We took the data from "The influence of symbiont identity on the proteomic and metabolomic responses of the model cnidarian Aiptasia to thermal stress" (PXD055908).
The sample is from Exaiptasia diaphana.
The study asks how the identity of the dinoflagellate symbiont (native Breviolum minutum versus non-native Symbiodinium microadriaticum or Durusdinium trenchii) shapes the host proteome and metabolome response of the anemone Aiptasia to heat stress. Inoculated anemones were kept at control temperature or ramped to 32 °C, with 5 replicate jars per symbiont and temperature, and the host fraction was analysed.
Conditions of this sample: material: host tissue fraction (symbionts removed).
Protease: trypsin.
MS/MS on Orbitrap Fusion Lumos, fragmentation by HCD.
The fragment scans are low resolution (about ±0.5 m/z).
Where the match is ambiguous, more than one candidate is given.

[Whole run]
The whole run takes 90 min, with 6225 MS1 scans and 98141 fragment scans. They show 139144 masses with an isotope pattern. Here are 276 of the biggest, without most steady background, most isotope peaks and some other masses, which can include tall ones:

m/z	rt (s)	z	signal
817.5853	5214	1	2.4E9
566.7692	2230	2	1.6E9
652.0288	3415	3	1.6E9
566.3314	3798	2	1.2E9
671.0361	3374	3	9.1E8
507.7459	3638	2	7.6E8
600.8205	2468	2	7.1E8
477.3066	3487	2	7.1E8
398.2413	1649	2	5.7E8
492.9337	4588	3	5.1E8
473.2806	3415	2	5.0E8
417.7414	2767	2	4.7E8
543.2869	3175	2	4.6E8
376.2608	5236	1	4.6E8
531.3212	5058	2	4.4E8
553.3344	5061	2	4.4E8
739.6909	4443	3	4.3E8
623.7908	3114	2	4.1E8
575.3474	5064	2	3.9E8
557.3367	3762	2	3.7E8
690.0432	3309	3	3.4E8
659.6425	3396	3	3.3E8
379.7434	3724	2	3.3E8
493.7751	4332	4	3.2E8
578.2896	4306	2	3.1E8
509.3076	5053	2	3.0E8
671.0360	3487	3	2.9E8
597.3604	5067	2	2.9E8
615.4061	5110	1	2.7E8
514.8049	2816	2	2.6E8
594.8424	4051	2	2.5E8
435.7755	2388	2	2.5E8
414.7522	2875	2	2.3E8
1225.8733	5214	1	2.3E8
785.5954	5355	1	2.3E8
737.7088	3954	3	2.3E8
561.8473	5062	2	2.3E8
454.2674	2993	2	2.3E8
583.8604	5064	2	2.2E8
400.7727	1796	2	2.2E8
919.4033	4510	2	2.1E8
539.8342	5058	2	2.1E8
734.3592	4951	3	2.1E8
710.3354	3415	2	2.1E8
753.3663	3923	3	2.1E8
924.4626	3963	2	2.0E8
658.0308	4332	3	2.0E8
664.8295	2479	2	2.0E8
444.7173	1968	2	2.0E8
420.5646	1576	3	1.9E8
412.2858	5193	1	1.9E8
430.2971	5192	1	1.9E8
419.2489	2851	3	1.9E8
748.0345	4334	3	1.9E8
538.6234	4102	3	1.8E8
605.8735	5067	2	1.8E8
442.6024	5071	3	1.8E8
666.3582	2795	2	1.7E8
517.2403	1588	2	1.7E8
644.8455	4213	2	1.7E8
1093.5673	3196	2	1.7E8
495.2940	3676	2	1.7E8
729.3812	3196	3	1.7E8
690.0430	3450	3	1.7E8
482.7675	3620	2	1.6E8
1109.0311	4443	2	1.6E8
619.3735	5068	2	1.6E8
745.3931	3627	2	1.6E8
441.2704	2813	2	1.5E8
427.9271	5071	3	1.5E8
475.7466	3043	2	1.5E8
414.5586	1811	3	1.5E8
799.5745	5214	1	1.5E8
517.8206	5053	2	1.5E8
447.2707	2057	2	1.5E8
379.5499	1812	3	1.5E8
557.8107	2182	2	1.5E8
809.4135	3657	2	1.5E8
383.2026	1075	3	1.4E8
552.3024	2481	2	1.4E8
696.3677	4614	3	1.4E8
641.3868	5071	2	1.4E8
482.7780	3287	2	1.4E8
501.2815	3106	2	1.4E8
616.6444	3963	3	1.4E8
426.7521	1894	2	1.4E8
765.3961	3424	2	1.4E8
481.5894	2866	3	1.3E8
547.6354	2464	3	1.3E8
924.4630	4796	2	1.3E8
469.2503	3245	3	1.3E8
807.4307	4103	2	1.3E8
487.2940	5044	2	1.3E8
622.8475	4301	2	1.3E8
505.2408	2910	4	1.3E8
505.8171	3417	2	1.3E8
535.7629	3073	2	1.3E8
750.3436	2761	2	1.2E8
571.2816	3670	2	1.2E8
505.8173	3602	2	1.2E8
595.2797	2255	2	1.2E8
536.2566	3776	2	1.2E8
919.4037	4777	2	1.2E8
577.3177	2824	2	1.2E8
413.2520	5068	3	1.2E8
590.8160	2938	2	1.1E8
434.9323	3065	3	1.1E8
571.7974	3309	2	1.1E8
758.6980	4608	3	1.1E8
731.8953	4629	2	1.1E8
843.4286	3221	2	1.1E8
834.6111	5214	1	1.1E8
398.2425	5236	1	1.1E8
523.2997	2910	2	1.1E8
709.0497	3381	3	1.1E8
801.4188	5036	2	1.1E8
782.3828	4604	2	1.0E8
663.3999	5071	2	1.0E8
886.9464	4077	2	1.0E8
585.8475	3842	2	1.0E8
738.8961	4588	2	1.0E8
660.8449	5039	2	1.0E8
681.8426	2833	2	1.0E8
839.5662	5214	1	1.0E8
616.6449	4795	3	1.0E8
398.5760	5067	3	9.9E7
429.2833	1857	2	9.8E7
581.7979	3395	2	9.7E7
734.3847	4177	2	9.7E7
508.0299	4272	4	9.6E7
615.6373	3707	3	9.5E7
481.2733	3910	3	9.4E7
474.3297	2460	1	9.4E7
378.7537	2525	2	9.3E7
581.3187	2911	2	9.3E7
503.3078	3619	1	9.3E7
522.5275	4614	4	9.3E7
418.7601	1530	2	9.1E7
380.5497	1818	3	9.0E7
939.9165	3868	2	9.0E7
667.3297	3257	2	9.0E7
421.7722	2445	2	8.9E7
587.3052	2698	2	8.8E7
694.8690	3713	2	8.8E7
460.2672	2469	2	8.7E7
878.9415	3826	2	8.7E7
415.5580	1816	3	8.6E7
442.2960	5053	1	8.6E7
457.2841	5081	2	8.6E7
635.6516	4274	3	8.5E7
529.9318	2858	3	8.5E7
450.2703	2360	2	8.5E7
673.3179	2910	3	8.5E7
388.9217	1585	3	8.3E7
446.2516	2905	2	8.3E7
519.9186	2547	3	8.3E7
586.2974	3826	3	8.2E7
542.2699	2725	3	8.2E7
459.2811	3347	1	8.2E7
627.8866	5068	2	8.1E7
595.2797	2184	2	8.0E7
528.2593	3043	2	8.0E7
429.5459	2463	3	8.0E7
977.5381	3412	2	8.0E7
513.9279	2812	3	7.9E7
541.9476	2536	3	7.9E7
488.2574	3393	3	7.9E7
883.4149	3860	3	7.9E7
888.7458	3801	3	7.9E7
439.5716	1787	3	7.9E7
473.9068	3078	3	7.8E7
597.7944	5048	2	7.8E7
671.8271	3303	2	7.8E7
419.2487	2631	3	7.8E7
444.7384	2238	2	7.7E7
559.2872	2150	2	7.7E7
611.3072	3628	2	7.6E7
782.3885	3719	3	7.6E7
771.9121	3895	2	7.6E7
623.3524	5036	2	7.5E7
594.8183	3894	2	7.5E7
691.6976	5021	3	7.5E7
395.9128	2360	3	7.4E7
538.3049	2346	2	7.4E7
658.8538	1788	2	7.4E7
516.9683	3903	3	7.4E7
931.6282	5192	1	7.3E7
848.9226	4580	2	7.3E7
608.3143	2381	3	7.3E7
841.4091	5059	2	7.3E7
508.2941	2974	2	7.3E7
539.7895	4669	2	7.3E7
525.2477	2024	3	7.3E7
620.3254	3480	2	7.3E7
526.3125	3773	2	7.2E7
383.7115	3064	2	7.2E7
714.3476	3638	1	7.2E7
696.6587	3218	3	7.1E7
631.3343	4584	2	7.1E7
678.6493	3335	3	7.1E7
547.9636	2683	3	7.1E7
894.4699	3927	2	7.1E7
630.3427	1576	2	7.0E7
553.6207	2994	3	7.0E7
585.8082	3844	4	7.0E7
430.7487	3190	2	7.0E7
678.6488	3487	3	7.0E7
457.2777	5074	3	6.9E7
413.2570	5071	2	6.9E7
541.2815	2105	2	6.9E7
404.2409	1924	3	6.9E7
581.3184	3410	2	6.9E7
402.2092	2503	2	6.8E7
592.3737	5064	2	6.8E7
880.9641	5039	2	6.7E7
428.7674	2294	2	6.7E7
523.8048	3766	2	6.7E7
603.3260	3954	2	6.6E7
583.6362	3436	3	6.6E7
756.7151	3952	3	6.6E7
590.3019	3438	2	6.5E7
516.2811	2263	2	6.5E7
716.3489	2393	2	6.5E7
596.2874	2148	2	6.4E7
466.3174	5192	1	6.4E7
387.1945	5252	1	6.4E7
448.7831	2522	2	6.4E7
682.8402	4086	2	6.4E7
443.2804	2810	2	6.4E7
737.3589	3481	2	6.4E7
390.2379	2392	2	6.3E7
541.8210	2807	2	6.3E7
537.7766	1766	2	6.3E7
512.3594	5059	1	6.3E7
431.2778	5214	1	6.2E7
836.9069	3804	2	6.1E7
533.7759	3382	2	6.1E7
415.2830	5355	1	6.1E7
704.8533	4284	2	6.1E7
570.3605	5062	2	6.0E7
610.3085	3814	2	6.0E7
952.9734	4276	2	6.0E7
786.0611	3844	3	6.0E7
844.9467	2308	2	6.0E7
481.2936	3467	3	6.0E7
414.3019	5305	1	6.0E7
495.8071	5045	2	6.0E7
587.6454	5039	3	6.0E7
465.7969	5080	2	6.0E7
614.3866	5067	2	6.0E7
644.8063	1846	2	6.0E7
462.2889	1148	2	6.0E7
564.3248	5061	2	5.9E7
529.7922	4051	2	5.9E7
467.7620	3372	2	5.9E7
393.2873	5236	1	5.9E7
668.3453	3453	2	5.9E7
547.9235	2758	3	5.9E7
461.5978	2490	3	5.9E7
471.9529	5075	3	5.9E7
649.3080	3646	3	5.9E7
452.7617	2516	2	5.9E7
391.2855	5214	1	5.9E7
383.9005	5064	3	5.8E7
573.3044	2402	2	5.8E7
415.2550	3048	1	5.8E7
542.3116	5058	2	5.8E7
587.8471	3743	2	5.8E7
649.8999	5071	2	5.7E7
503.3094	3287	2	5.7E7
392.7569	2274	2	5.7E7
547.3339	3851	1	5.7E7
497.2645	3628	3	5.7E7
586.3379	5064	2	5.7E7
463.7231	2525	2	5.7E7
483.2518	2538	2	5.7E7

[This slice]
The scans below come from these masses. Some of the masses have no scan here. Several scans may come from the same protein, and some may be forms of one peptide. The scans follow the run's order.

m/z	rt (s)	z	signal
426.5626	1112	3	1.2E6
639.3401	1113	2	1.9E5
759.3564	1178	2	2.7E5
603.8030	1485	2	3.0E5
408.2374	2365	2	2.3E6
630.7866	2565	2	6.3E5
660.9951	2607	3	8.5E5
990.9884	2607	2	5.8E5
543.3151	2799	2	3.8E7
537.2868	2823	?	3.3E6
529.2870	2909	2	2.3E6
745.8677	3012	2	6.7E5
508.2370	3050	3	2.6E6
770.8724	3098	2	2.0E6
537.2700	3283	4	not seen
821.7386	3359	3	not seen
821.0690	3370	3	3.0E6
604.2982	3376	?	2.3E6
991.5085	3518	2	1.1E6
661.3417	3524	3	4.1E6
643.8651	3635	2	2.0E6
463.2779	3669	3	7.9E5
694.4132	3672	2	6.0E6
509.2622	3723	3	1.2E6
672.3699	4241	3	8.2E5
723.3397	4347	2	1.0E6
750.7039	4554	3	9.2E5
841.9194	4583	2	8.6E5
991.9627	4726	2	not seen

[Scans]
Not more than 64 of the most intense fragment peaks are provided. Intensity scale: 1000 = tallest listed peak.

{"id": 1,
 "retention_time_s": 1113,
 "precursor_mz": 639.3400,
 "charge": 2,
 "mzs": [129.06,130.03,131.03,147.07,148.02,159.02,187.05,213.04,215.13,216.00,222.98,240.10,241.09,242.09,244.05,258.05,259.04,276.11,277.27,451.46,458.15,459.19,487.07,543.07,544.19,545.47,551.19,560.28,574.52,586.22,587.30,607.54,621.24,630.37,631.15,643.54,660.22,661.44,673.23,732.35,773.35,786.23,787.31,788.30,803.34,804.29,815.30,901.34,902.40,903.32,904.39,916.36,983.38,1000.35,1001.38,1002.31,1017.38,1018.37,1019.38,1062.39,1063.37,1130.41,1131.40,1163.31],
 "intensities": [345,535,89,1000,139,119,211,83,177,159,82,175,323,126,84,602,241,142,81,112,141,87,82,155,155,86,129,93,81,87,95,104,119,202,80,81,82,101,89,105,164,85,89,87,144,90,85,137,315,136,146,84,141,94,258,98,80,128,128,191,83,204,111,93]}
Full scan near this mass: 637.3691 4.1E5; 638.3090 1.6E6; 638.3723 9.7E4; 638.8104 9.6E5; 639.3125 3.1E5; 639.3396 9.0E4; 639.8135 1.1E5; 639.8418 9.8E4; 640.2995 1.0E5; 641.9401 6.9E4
Peak annotations:
129.06 y1-H2O
130.03 y1-NH3
147.07 y1
159.02 b2
258.05 y2-NH3
458.15 b5-NH3
560.28 y11²⁺
630.37 precursor-H2O²⁺
661.44 y6
732.35 y7
803.34 y8
804.29 y8 iso1
904.39 y9
1001.38 y10-NH3
1002.31 y10-NH3 iso1
1018.37 y10
Interpretation: SATNTAASDALKK [99%]

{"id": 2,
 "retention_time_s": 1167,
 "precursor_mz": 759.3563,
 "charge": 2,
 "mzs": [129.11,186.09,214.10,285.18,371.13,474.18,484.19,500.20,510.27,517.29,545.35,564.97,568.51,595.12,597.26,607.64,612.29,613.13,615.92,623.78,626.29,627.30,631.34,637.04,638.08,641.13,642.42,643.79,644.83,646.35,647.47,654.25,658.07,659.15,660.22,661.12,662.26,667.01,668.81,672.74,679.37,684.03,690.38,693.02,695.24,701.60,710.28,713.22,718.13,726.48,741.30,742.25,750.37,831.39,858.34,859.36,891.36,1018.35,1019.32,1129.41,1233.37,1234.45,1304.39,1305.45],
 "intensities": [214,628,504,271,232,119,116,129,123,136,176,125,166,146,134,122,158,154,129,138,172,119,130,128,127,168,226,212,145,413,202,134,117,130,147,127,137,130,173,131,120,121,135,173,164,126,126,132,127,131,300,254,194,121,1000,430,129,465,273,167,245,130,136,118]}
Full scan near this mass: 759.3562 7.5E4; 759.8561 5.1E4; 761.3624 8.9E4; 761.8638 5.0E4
Peak annotations:
129.11 y1-H2O
186.09 a2
214.10 b2
285.18 b3
474.18 y4
500.20 b5
545.35 y5
646.35 y6
647.47 y6 iso1
660.22 b6
750.37 precursor-H2O²⁺
858.34 y8
859.36 y8 iso1
1018.35 y9
1019.32 y9 iso1
1233.37 y11
1234.45 y11 iso1
1304.39 y12
1305.45 y12 iso1
Interpretation: NVASQC(cam)PDTAQQAK [99%]

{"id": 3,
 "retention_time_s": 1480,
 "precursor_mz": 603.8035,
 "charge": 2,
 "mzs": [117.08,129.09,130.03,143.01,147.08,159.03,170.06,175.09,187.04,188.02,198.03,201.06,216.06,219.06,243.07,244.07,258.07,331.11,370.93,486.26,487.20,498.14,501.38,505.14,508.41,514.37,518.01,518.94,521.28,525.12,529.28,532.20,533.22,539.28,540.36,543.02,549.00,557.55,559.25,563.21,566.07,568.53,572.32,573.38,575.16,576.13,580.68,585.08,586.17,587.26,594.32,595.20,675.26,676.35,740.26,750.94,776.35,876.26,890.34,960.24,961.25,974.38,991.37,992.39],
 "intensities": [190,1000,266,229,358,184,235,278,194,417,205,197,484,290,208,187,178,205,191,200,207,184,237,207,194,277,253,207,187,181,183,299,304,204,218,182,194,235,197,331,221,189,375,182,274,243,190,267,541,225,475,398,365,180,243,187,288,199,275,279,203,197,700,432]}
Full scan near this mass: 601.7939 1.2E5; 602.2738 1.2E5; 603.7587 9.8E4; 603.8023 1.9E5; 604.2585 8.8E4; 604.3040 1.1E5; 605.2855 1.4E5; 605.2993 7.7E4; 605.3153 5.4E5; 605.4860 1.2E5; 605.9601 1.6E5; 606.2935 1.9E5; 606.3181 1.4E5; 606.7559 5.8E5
Peak annotations:
117.08 a1
129.09 y1-H2O
147.08 y1
188.02 a2
198.03 b2-H2O
216.06 b2
243.07 y2-NH3
331.11 y3
532.20 b5
533.22 y5
586.17 b6-NH3
675.26 y7
676.35 y7 iso1
776.35 y8
876.26 b9
890.34 y9
974.38 y10-NH3
991.37 y10
992.39 y10 iso1
Interpretation: (cam)-SATNTAASDALK [65%]

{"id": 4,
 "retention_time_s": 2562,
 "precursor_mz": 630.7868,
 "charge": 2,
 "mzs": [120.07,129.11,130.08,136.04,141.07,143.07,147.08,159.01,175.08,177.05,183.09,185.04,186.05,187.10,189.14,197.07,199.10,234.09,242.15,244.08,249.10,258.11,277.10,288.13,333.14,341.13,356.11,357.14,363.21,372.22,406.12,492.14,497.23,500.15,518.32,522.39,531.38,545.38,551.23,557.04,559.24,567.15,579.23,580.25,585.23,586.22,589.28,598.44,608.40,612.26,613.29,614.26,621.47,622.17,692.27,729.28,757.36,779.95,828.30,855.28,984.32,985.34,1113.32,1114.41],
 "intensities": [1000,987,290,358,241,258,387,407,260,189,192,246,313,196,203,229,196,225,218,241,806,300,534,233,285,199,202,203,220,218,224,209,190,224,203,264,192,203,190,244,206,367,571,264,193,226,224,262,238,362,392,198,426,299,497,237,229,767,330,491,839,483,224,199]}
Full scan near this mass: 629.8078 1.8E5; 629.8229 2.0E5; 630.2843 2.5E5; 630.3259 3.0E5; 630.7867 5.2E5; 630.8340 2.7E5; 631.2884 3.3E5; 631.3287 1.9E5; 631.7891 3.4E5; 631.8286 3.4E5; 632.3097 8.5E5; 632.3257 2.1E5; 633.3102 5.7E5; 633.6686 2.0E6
Peak annotations:
129.11 y1-H2O
136.04 immonium Y
147.08 y1
234.09 y2
249.10 a2
277.10 b2
363.21 y3
406.12 b3
492.14 y4
551.23 b4-H2O
579.23 y5
580.25 y5 iso1
621.47 precursor-H2O²⁺
692.27 y6
855.28 y7
984.32 y8
985.34 y8 iso1
1113.32 y9
Interpretation: FEEYLSEESK [99%]

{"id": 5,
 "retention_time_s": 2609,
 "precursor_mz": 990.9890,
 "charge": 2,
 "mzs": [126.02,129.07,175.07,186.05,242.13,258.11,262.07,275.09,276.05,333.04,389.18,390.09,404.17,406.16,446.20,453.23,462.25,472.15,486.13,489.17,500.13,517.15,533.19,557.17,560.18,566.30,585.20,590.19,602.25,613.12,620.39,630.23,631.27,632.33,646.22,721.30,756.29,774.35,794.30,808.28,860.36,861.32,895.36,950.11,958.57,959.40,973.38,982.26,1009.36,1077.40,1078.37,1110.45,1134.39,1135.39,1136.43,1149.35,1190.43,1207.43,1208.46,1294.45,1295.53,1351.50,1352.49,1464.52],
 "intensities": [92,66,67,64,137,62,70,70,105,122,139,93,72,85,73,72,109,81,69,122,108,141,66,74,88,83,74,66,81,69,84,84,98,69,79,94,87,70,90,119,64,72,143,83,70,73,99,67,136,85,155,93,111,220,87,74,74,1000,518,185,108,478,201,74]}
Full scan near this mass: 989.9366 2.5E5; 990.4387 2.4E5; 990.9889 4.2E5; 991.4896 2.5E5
Peak annotations:
175.07 y1
242.13 b3
262.07 y2
389.18 b4
462.25 y4
489.17 a5
500.13 b5-NH3
517.15 b5
533.19 y5
602.25 a6 or y6-H2O
613.12 b6-NH3
620.39 y6
630.23 b6
721.30 y7
756.29 b8-H2O
774.35 b8
808.28 y8
861.32 y17-H2O²⁺
895.36 y9
1009.36 y10
1110.45 y11
1190.43 y12-NH3
1207.43 y12
1208.46 y12 iso1
1294.45 y13
1295.53 y13 iso1
1351.50 y14
1352.49 y14 iso1
1464.52 y15
Interpretation: LAGM(ox)QLGSPTNSSTSASLSR [99%]

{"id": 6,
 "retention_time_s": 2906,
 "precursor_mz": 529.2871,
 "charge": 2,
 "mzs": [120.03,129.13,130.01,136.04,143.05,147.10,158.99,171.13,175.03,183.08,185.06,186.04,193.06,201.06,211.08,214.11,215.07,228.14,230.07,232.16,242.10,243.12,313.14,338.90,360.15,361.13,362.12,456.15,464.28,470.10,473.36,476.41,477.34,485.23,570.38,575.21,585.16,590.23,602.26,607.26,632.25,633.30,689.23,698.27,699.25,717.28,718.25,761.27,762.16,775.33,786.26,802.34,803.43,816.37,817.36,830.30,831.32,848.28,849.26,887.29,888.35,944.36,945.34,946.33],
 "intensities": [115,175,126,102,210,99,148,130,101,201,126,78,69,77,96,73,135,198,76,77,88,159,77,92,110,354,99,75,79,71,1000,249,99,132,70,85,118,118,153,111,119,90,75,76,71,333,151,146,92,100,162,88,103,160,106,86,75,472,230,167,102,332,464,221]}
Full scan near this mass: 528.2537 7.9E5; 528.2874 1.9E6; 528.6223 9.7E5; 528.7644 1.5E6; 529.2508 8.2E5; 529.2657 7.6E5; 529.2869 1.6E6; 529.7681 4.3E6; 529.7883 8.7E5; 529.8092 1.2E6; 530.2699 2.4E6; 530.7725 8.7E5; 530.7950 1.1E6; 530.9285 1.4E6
Peak annotations:
143.05 a2
171.13 b2
175.03 y1
214.11 y2-H2O
215.07 y2-NH3
228.14 b3
232.16 y2
313.14 a4
360.15 y3
473.36 y4
585.16 b6
602.26 y5
698.27 b7
717.28 y6
718.25 y6 iso1
830.30 y7
887.29 y8
888.35 y8 iso1
944.36 y9
Interpretation: LGGLDELQGR [99%]

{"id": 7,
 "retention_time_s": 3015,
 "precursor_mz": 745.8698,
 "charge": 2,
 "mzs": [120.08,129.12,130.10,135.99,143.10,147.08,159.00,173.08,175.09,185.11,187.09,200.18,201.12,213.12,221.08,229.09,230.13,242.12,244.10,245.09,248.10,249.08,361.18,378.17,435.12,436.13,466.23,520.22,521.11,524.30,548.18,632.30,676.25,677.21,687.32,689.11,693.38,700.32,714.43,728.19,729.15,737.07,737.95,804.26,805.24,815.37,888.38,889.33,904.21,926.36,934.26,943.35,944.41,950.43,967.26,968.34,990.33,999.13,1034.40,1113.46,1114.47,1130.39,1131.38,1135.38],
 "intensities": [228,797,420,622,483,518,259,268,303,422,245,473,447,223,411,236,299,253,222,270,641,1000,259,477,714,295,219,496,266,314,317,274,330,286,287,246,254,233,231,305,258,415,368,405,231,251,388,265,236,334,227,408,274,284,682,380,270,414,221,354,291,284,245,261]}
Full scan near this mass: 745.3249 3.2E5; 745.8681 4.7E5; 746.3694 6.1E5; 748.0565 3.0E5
Peak annotations:
129.12 y1-H2O
135.99 immonium Y
147.08 y1
221.08 a2
230.13 y2-H2O
248.10 y2
249.08 b2
361.18 y3
378.17 b3
435.12 b4
524.30 y4
548.18 b5
676.25 b6
687.32 y5
737.07 precursor-H2O²⁺
804.26 b7
805.24 b7 iso1
815.37 y6
943.35 y7
944.41 y7 iso1
950.43 b8-NH3
967.26 b8
968.34 b8 iso1
1113.46 y9
1114.47 y9 iso1
1130.39 b9
1131.38 b9 iso1
Interpretation: (pyro)-QHEGIQQYYITK [99%]

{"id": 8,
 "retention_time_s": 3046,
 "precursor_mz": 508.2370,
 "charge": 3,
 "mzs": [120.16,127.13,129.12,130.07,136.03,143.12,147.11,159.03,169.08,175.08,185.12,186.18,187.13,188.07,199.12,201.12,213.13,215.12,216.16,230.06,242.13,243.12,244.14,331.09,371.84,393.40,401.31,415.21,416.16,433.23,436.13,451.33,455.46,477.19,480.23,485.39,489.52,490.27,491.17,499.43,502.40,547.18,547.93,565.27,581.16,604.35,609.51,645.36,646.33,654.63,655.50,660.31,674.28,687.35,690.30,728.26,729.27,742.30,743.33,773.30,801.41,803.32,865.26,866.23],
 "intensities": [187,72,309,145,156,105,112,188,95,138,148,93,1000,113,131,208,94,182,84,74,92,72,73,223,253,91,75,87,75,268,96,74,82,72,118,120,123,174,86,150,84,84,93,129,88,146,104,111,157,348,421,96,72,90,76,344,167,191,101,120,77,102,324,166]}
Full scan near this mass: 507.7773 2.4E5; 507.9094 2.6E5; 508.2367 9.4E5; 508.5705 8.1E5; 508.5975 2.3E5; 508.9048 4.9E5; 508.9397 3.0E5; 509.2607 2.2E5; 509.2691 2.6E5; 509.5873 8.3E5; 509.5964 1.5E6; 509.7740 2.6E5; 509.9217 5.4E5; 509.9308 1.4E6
Peak annotations:
120.16 immonium F
136.03 immonium Y
175.08 y1
187.13 a2
215.12 b2
433.23 y6²⁺
436.13 y3
502.40 precursor-H2O³⁺
547.18 y8²⁺ or y4-H2O
565.27 y4
604.35 y9²⁺
654.63 y10²⁺
728.26 y5
729.27 y5 iso1
865.26 y6
866.23 y6 iso1
Interpretation: DVTNDIHYENFR [99%]

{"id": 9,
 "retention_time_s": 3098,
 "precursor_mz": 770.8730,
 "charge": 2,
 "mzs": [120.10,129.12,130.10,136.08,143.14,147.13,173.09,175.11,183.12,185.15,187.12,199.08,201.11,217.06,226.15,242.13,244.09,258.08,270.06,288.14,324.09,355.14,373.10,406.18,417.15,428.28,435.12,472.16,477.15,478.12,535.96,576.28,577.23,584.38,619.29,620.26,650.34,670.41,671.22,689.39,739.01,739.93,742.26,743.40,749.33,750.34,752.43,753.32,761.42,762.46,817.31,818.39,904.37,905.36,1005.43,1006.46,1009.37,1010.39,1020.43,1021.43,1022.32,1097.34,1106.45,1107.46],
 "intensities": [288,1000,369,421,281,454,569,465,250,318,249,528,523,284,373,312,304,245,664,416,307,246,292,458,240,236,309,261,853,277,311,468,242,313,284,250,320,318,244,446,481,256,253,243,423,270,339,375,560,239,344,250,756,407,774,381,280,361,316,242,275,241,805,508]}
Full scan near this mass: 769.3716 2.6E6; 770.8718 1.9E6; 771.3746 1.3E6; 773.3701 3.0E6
Peak annotations:
129.12 y1-H2O
147.13 y1
199.08 b2-H2O
217.06 b2
270.06 b3-H2O
288.14 b3
406.18 y3
417.15 b4-H2O
435.12 b4
477.15 y4
478.12 y4 iso1
576.28 y5
619.29 b6-H2O
689.39 y6
817.31 y7
904.37 y8
905.36 y8 iso1
1005.43 y9
1006.46 y9 iso1
1106.45 y10
1107.46 y10 iso1
Interpretation: DTAM(ox)TTSQLVAC(cam)VK [99%]

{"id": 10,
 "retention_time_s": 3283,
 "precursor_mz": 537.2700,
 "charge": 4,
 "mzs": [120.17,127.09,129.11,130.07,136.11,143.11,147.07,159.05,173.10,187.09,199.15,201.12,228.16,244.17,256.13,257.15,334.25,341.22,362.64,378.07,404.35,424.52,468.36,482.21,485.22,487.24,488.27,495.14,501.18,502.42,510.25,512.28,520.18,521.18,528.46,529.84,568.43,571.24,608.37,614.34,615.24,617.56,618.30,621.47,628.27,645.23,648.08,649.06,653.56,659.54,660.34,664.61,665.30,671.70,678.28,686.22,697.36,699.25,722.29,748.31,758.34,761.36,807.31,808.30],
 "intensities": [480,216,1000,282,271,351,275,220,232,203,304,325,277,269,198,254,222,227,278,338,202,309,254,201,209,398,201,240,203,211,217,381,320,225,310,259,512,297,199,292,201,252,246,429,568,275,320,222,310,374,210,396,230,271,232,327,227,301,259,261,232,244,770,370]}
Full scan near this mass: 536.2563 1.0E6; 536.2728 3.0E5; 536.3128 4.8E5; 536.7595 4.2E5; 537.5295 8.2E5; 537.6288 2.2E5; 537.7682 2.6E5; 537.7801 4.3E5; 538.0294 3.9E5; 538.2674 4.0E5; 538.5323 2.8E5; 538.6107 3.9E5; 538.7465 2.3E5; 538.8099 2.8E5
Peak annotations: none made
Interpretation: no reliable match

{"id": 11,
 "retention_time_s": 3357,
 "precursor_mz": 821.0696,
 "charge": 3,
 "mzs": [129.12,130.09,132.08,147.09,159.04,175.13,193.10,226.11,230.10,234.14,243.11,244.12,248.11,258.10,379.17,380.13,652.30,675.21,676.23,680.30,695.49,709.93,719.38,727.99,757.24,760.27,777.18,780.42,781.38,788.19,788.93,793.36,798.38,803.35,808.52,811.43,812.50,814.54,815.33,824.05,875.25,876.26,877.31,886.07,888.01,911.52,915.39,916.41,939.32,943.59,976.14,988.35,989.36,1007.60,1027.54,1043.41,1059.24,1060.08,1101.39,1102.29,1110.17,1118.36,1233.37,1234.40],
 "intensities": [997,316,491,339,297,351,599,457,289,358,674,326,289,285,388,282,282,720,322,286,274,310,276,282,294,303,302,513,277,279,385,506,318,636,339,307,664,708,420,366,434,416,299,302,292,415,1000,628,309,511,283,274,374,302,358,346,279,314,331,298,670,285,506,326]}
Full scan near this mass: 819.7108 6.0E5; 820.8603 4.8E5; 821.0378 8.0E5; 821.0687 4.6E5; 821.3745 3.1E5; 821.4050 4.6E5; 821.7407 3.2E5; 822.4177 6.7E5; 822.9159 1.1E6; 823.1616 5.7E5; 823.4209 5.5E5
Peak annotations:
129.12 y1-H2O
147.09 y1
234.14 y2
243.11 b2
652.30 y11²⁺
709.93 y12²⁺ or b12²⁺
719.38 y6
824.05 y14²⁺
888.01 y15²⁺
915.39 y8
916.41 y8 iso1
1043.41 y9 or b9
1110.17 y19²⁺
Interpretation: NQTSQQQLDDM(ox)IKPVEDQISK [99%]

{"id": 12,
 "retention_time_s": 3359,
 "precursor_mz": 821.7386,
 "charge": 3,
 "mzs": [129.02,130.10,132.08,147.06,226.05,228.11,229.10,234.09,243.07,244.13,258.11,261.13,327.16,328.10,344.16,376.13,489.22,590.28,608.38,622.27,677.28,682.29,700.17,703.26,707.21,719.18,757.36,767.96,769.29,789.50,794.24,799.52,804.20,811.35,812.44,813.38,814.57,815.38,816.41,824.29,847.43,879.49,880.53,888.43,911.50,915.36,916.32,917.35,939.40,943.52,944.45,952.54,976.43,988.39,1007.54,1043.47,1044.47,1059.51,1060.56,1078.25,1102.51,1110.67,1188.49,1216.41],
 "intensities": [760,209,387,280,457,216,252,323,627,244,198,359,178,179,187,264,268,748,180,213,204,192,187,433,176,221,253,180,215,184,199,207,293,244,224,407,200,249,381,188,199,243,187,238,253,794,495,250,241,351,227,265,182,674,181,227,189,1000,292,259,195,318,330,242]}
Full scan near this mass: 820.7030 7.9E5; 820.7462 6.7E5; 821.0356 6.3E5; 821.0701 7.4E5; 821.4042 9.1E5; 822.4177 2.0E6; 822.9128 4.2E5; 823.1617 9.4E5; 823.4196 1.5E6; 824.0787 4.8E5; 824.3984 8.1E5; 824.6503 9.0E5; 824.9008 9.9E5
Peak annotations:
129.02 y1-H2O
147.06 y1
226.05 b2-NH3
234.09 y2
243.07 b2
327.16 b3-NH3
344.16 b3
590.28 y5
719.18 y6
813.38 b14-H2O²⁺
824.29 y14²⁺
888.43 y15²⁺
915.36 y8
916.32 y8 iso1
1043.47 b9 or y9
1059.51 y18²⁺
Interpretation: NQTSQQQLDDM(ox)IKPVEDQISK with an M+2 precursor [98%]

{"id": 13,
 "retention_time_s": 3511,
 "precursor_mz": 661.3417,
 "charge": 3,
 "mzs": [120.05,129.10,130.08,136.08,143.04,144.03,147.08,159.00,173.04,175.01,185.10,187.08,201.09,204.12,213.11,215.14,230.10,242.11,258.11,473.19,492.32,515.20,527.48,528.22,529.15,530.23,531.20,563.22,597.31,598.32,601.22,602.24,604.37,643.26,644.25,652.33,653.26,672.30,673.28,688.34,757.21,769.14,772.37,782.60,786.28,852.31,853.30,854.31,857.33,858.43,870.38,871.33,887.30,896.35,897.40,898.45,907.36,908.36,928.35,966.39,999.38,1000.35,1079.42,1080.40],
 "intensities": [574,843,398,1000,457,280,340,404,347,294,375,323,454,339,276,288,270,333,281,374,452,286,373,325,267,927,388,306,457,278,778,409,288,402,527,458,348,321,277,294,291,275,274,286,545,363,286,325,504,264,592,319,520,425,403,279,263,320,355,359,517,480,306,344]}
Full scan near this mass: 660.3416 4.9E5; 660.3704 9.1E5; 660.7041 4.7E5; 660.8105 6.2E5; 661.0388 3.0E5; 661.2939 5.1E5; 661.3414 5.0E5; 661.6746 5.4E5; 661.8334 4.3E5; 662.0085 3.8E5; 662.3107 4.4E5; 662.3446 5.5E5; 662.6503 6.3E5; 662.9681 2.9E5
Peak annotations:
173.04 a2
175.01 y1
201.09 b2
473.19 y4
492.32 b10²⁺
528.22 b6 or b11²⁺
530.23 y5
531.20 y5 iso1
563.22 b12²⁺
601.22 y6
602.24 y6 iso1
604.37 y13-H2O²⁺
672.30 y7
757.21 b8
786.28 y8
852.31 b9-H2O
857.33 y9
858.43 y9 iso1
870.38 b9
871.33 b9 iso1
928.35 y10
999.38 y11
Interpretation: EAAGQATQLIAAANAAGPSNR [99%]

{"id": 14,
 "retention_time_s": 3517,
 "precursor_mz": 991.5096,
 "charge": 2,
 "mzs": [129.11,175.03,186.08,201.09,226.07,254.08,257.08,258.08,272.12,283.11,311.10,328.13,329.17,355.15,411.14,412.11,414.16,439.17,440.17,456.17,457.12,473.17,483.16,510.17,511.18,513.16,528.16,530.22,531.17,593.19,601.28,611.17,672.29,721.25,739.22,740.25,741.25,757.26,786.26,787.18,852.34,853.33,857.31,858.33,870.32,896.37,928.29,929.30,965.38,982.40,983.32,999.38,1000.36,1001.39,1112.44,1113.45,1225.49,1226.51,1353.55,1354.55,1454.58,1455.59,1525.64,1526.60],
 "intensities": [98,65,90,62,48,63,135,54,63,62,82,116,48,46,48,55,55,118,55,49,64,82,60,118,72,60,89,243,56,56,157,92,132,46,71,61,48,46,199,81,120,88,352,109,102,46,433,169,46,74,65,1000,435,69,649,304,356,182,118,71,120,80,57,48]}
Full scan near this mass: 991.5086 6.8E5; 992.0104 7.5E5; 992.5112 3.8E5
The same neutral mass as scan 13, in a different charge state and at about the same time. The peaks in common include scan 13's y4, y5, y6, y7, y8, y9, y10 and y11.
Peak annotations:
175.03 y1
201.09 b2
254.08 b3-H2O
311.10 b4-H2O
439.17 b5-H2O
457.12 b5
473.17 y4
510.17 b6-H2O
513.16 y5-NH3
528.16 b6
530.22 y5
531.17 y5 iso1
601.28 y6
611.17 b7-H2O
672.29 y7
739.22 b8-H2O
757.26 b8
786.26 y8
787.18 y8 iso1
852.34 b9-H2O
857.31 y9
858.33 y9 iso1
870.32 b9
928.29 y10
929.30 y10 iso1
965.38 b10-H2O
999.38 y11
1000.36 y11 iso1
1112.44 y12
1113.45 y12 iso1
1225.49 y13
1226.51 y13 iso1
1353.55 y14
1354.55 y14 iso1
1454.58 y15
1455.59 y15 iso1
1525.64 y16
1526.60 y16 iso1
Interpretation: EAAGQATQLIAAANAAGPSNR [99%]

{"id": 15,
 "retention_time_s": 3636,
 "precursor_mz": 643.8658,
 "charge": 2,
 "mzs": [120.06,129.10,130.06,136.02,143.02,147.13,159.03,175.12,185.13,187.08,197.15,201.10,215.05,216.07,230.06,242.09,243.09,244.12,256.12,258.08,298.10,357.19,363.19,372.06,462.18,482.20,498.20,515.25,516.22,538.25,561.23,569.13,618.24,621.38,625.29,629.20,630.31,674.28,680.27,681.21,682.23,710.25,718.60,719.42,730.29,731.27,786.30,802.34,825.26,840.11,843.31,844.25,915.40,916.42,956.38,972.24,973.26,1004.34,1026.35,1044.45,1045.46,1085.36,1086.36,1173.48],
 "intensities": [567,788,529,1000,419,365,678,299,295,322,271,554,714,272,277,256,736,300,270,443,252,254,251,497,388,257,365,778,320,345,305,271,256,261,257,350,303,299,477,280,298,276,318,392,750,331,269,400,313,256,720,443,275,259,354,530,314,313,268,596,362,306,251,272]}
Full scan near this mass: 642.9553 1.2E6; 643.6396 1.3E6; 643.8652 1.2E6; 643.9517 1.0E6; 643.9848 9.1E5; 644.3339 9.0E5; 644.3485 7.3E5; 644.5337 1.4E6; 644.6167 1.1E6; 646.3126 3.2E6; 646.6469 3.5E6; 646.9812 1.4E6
Peak annotations:
129.10 y1-H2O
147.13 y1
215.05 a2
243.09 b2
363.19 y3
372.06 b3
462.18 y4
561.23 y5
674.28 y6
802.34 y7
825.26 b7
915.40 y8
1044.45 y9
1045.46 y9 iso1
1173.48 y10
Interpretation: IEELQLVVSEK [99%]

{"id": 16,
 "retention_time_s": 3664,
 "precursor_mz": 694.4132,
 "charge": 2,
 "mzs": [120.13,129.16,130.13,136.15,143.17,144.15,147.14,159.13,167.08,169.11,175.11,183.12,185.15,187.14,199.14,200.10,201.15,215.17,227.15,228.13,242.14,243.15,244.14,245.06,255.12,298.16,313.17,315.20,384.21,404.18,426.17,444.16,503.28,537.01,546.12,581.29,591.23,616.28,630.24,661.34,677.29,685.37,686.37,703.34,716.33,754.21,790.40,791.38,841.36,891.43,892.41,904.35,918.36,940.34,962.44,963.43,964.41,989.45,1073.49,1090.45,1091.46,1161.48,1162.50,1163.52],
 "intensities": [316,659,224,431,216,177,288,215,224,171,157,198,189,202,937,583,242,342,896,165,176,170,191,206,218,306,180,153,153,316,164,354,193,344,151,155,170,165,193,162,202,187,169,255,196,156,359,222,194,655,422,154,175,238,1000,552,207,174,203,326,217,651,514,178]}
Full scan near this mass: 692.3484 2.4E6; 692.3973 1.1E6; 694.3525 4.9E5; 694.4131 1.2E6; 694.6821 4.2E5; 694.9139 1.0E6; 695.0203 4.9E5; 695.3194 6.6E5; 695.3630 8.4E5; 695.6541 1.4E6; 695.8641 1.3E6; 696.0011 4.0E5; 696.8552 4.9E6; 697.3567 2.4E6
Peak annotations:
147.14 y1
199.14 a2
227.15 b2
242.14 y2-H2O
298.16 b3
404.18 y4
426.17 b4
503.28 y5
581.29 b6-NH3
616.28 y6
703.34 y7
790.40 y8
791.38 y8 iso1
891.43 y9
892.41 y9 iso1
962.44 y10
963.43 y10 iso1
1073.49 y11-NH3
1090.45 y11
1091.46 y11 iso1
1161.48 y12
1162.50 y12 iso1
Interpretation: ILAQATSSLVSGIK [99%]

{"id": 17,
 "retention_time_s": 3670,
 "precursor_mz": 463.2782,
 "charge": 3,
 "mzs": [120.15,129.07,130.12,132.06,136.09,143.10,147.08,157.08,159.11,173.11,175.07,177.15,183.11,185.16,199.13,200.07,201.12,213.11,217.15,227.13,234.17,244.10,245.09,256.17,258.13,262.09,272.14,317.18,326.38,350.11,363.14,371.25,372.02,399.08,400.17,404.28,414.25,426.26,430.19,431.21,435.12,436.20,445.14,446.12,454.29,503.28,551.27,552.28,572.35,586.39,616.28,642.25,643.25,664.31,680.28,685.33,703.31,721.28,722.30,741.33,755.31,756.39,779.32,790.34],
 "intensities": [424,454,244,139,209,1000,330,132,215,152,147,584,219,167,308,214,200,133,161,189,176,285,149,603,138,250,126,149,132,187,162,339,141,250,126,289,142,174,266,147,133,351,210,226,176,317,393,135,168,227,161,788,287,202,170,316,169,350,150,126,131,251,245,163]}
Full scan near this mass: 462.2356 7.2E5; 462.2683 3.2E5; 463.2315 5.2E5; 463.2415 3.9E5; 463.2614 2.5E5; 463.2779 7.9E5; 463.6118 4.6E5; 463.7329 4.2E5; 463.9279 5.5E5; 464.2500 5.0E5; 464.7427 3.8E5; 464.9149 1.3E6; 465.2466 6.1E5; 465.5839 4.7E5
Same neutral mass as scan 16, in a different charge state and at about the same time. Recurring here: scan 16's b2, b4, y1, y4, y5, y6, y7 and y8.
Peak annotations:
129.07 y1-H2O
147.08 y1
199.13 a2
227.13 b2
317.18 y3
404.28 y4
426.26 b4
503.28 y5
616.28 y6
685.33 b7
703.31 y7
790.34 y8
Interpretation: ILAQATSSLVSGIK [99%]

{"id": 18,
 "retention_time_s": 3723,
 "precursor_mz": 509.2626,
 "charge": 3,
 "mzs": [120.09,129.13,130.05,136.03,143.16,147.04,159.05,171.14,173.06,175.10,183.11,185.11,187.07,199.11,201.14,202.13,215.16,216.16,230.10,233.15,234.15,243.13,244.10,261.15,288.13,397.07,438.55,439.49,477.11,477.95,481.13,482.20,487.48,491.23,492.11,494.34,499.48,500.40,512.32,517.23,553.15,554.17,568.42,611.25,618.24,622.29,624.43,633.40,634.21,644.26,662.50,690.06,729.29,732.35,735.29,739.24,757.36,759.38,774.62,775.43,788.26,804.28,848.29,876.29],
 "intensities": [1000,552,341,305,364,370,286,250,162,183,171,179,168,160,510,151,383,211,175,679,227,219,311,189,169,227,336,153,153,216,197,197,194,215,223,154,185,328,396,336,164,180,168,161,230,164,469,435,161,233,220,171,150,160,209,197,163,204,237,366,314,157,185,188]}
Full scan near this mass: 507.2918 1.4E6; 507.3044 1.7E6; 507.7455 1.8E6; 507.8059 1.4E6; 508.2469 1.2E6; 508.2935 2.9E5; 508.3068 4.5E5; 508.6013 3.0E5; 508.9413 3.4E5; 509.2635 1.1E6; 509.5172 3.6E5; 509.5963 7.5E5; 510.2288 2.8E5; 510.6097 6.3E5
Peak annotations:
120.09 immonium F
129.13 y1-H2O
136.03 immonium Y
147.04 y1
233.15 a2
243.13 b2-H2O
261.15 b2
397.07 y3
438.55 y7²⁺
512.32 y4 or y8²⁺
611.25 y5
633.40 y10²⁺
690.06 y11²⁺
739.24 y6
876.29 y7
Interpretation: FIEIFHQVDYSK [99%]

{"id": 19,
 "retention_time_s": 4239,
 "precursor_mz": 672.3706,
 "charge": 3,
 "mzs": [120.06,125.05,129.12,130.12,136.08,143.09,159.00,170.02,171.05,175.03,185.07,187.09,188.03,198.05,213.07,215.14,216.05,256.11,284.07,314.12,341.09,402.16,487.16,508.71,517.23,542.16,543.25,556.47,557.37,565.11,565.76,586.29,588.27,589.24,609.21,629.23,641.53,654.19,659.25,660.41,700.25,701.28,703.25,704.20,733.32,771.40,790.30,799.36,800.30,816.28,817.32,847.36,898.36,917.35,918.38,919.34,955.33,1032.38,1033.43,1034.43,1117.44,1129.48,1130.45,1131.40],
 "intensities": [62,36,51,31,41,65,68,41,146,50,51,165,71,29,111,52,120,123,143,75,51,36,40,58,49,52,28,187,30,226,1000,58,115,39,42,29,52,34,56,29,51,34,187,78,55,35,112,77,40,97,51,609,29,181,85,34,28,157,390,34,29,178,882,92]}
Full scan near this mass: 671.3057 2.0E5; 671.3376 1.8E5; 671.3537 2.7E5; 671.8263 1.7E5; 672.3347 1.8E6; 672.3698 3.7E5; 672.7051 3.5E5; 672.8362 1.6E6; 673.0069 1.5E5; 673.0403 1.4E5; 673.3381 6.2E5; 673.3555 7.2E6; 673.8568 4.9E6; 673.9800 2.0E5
Peak annotations:
120.06 immonium F
129.12 y1-H2O
187.09 y2-NH3
659.25 y6
660.41 y6 iso1
700.25 b6
799.36 b7
800.30 b7 iso1
816.28 y16²⁺
1117.44 y11
Interpretation: DRIPFAVVGSNTVLEVNGK [90%]

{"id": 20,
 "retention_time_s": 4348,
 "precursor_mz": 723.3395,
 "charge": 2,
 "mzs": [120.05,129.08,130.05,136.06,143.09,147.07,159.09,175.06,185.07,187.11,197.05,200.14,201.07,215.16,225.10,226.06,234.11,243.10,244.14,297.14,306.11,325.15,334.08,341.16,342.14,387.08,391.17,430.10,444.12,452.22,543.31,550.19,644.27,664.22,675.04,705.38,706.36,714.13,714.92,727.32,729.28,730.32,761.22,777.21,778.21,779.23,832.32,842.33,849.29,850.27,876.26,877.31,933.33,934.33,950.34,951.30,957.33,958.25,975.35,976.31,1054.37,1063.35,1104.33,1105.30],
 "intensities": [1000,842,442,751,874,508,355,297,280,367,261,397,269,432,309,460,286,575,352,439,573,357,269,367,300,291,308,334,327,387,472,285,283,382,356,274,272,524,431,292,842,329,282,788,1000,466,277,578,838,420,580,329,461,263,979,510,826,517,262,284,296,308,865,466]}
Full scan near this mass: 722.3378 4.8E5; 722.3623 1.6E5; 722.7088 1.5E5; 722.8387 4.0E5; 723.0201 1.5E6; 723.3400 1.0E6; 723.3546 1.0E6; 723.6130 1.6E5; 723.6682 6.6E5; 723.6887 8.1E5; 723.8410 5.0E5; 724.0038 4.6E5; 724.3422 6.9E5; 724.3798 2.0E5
Peak annotations:
120.05 immonium F
129.08 y1-H2O
147.07 y1
215.16 a2
226.06 b2-NH3
234.11 y2
243.10 b2
452.22 y4
714.13 precursor-H2O²⁺
727.32 y6
842.33 y7
957.33 y8
958.25 y8 iso1
976.31 b8-H2O
1104.33 y9
1105.30 y9 iso1
Interpretation: QNVFDDFQFASK [99%]

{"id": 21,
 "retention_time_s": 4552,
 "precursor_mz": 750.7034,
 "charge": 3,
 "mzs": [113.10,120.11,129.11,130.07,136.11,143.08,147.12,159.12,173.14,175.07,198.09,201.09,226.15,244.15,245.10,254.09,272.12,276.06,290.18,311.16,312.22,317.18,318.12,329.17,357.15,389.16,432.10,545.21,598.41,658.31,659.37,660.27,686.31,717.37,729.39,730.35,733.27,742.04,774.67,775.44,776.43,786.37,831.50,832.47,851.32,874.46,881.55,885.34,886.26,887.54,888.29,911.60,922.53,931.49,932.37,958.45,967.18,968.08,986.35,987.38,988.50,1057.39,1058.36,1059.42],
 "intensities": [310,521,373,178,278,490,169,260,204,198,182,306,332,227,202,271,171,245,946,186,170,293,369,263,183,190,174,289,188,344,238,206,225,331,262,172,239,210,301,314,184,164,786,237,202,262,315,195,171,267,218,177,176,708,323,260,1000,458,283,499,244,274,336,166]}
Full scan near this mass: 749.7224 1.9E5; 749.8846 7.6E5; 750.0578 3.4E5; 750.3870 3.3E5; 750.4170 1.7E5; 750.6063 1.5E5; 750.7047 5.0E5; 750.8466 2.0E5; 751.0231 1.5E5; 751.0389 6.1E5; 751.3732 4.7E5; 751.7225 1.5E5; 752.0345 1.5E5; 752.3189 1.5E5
Peak annotations:
159.12 y3²⁺
175.07 y1
290.18 a2
317.18 y3
318.12 b2
389.16 b3
432.10 y4
545.21 y5
658.31 y6
717.37 y13²⁺
733.27 b13²⁺
774.67 y14²⁺
786.37 y7
831.50 y15²⁺
922.53 y17-H2O²⁺
931.49 y17²⁺
967.18 y18²⁺
987.38 y9
988.50 y9 iso1
Interpretation: (cam)-M(ox)IASLLDDTDDSNKLLDAAR [55%]

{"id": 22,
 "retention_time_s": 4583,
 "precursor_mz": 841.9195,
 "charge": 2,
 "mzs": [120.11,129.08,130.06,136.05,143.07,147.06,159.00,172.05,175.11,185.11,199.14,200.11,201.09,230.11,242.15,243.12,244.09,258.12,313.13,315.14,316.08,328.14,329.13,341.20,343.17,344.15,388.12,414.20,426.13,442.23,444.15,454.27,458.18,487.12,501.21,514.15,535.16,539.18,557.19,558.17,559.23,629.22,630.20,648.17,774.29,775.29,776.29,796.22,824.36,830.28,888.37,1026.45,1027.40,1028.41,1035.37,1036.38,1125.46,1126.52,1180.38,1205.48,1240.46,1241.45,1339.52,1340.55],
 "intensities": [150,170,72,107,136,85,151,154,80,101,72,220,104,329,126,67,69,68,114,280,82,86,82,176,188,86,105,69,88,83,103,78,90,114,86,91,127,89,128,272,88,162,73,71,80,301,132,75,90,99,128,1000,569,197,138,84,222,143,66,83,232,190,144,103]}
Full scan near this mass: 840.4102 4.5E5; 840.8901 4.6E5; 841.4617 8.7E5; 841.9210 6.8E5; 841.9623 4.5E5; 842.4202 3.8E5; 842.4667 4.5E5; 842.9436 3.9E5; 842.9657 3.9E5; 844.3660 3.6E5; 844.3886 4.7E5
Peak annotations:
120.11 immonium F
129.08 b1 or y1-H2O
136.05 immonium Y
147.06 y1
172.05 a2
200.11 b2
315.14 b3
388.12 y7²⁺
458.18 y4-H2O
535.16 b5
648.17 b6
775.29 y7
776.29 y7 iso1
888.37 y8
1035.37 y9
1036.38 y9 iso1
1205.48 y11
Interpretation: (cam)-AADYGLFLPSDELSK [45%]; or AAD(cam)YGLFLPSDELSK [40%]
Same sequence; the site is what is uncertain.

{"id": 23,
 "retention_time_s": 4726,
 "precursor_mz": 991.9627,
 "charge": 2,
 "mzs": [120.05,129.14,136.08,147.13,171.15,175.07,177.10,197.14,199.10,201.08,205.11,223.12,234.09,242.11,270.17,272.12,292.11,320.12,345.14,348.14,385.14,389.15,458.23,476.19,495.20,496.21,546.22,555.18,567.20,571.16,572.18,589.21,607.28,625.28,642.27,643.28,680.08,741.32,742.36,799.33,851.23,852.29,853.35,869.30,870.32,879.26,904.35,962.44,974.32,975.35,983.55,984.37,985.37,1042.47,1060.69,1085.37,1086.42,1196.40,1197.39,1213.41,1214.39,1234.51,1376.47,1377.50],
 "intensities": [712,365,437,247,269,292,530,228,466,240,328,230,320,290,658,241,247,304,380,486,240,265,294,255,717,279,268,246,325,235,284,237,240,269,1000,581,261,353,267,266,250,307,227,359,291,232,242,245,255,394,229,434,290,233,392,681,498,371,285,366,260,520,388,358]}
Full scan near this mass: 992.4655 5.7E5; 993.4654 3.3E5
Peak annotations:
120.05 immonium F
129.14 y1-H2O
136.08 immonium Y
147.13 y1
177.10 a2
205.11 b2
234.09 y2
292.11 a3
320.12 b3
348.14 y3
389.15 b4-H2O
476.19 b5-H2O
495.20 y4
496.21 y4 iso1
589.21 b6-H2O
607.28 b6
625.28 y5-NH3
642.27 y5
741.32 y6
869.30 y7
984.37 y8
985.37 y8 iso1
1085.37 y9
1086.42 y9 iso1
1213.41 y10
1214.39 y10 iso1
1376.47 y11
1377.50 y11 iso1
Interpretation: GFDSSLYQTDQVFFNSK [99%]

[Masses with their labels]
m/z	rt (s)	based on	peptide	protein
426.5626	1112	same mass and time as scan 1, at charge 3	SATNTAASDALKK	Talin (A0A913YQ65)
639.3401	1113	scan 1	SATNTAASDALKK	Talin (A0A913YQ65)
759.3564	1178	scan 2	NVASQC(cam)PDTAQQAK	Talin (A0A913YQ65)
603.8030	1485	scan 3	(cam)-SATNTAASDALK (uncertain)	Talin (A0A913YQ65), if the peptide is right
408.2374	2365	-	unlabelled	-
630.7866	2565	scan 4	FEEYLSEESK	Septin (A0A913X234)
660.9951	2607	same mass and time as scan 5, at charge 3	LAGM(ox)QLGSPTNSSTSASLSR	Septin (A0A913X234)
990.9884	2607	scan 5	LAGM(ox)QLGSPTNSSTSASLSR	Septin (A0A913X234)
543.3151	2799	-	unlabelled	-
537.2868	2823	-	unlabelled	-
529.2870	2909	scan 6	LGGLDELQGR	Talin (A0A913YQ65)
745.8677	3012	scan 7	(pyro)-QHEGIQQYYITK	26S proteasome regulatory subunit 8 (A0A913Y964)
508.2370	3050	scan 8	DVTNDIHYENFR	Septin (A0A913X234)
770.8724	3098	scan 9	DTAM(ox)TTSQLVAC(cam)VK	Talin (A0A913YQ65)
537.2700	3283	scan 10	unlabelled	-
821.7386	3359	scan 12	NQTSQQQLDDM(ox)IKPVEDQISK with an M+2 precursor	Talin (A0A913YQ65)
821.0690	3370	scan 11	NQTSQQQLDDM(ox)IKPVEDQISK	Talin (A0A913YQ65)
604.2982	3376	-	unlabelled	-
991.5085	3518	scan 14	EAAGQATQLIAAANAAGPSNR	Talin (A0A913YQ65)
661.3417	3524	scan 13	EAAGQATQLIAAANAAGPSNR	Talin (A0A913YQ65)
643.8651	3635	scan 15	IEELQLVVSEK	26S proteasome regulatory subunit 8 (A0A913Y964)
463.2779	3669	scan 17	ILAQATSSLVSGIK	Talin (A0A913YQ65)
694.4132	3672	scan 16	ILAQATSSLVSGIK	Talin (A0A913YQ65)
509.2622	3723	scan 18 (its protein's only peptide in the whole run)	FIEIFHQVDYSK	EF-hand domain-containing protein (A0A913X0Z2) (rests on one peptide)
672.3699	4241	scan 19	DRIPFAVVGSNTVLEVNGK	Septin (A0A913X234)
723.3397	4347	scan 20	QNVFDDFQFASK	Prolyl endopeptidase (A0A913WX46)
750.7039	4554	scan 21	(cam)-M(ox)IASLLDDTDDSNKLLDAAR (uncertain)	Talin (A0A913YQ65), if the peptide is right
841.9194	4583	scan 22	(cam)-AADYGLFLPSDELSK (site uncertain)	Talin (A0A913YQ65)
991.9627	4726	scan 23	GFDSSLYQTDQVFFNSK	Prolyl endopeptidase (A0A913WX46)

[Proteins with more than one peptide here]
- Scans 1, 2, 6, 9, 11, 12, 13, 14, 16, 17 and 22: 8 peptides of Talin (A0A913YQ65). These scans cover residues 45-59, 297-306, 710-723, 730-743, 851-864, 922-934 and 946-987 of its 2512 residues. Scans 3 and 21 may belong here too.
- Scans 4, 5, 8 and 19: 4 peptides of Septin (A0A913X234). These scans cover residues 119-128, 224-242, 281-292 and 296-315 of its 449 residues.
- Scans 7 and 15: 2 peptides of 26S proteasome regulatory subunit 8 (A0A913Y964). These scans cover residues 34-56 of its 424 residues.
- Scans 20 and 23: 2 peptides of Prolyl endopeptidase (A0A913WX46). These scans cover residues 1081-1097 and 1176-1187 of its 1361 residues.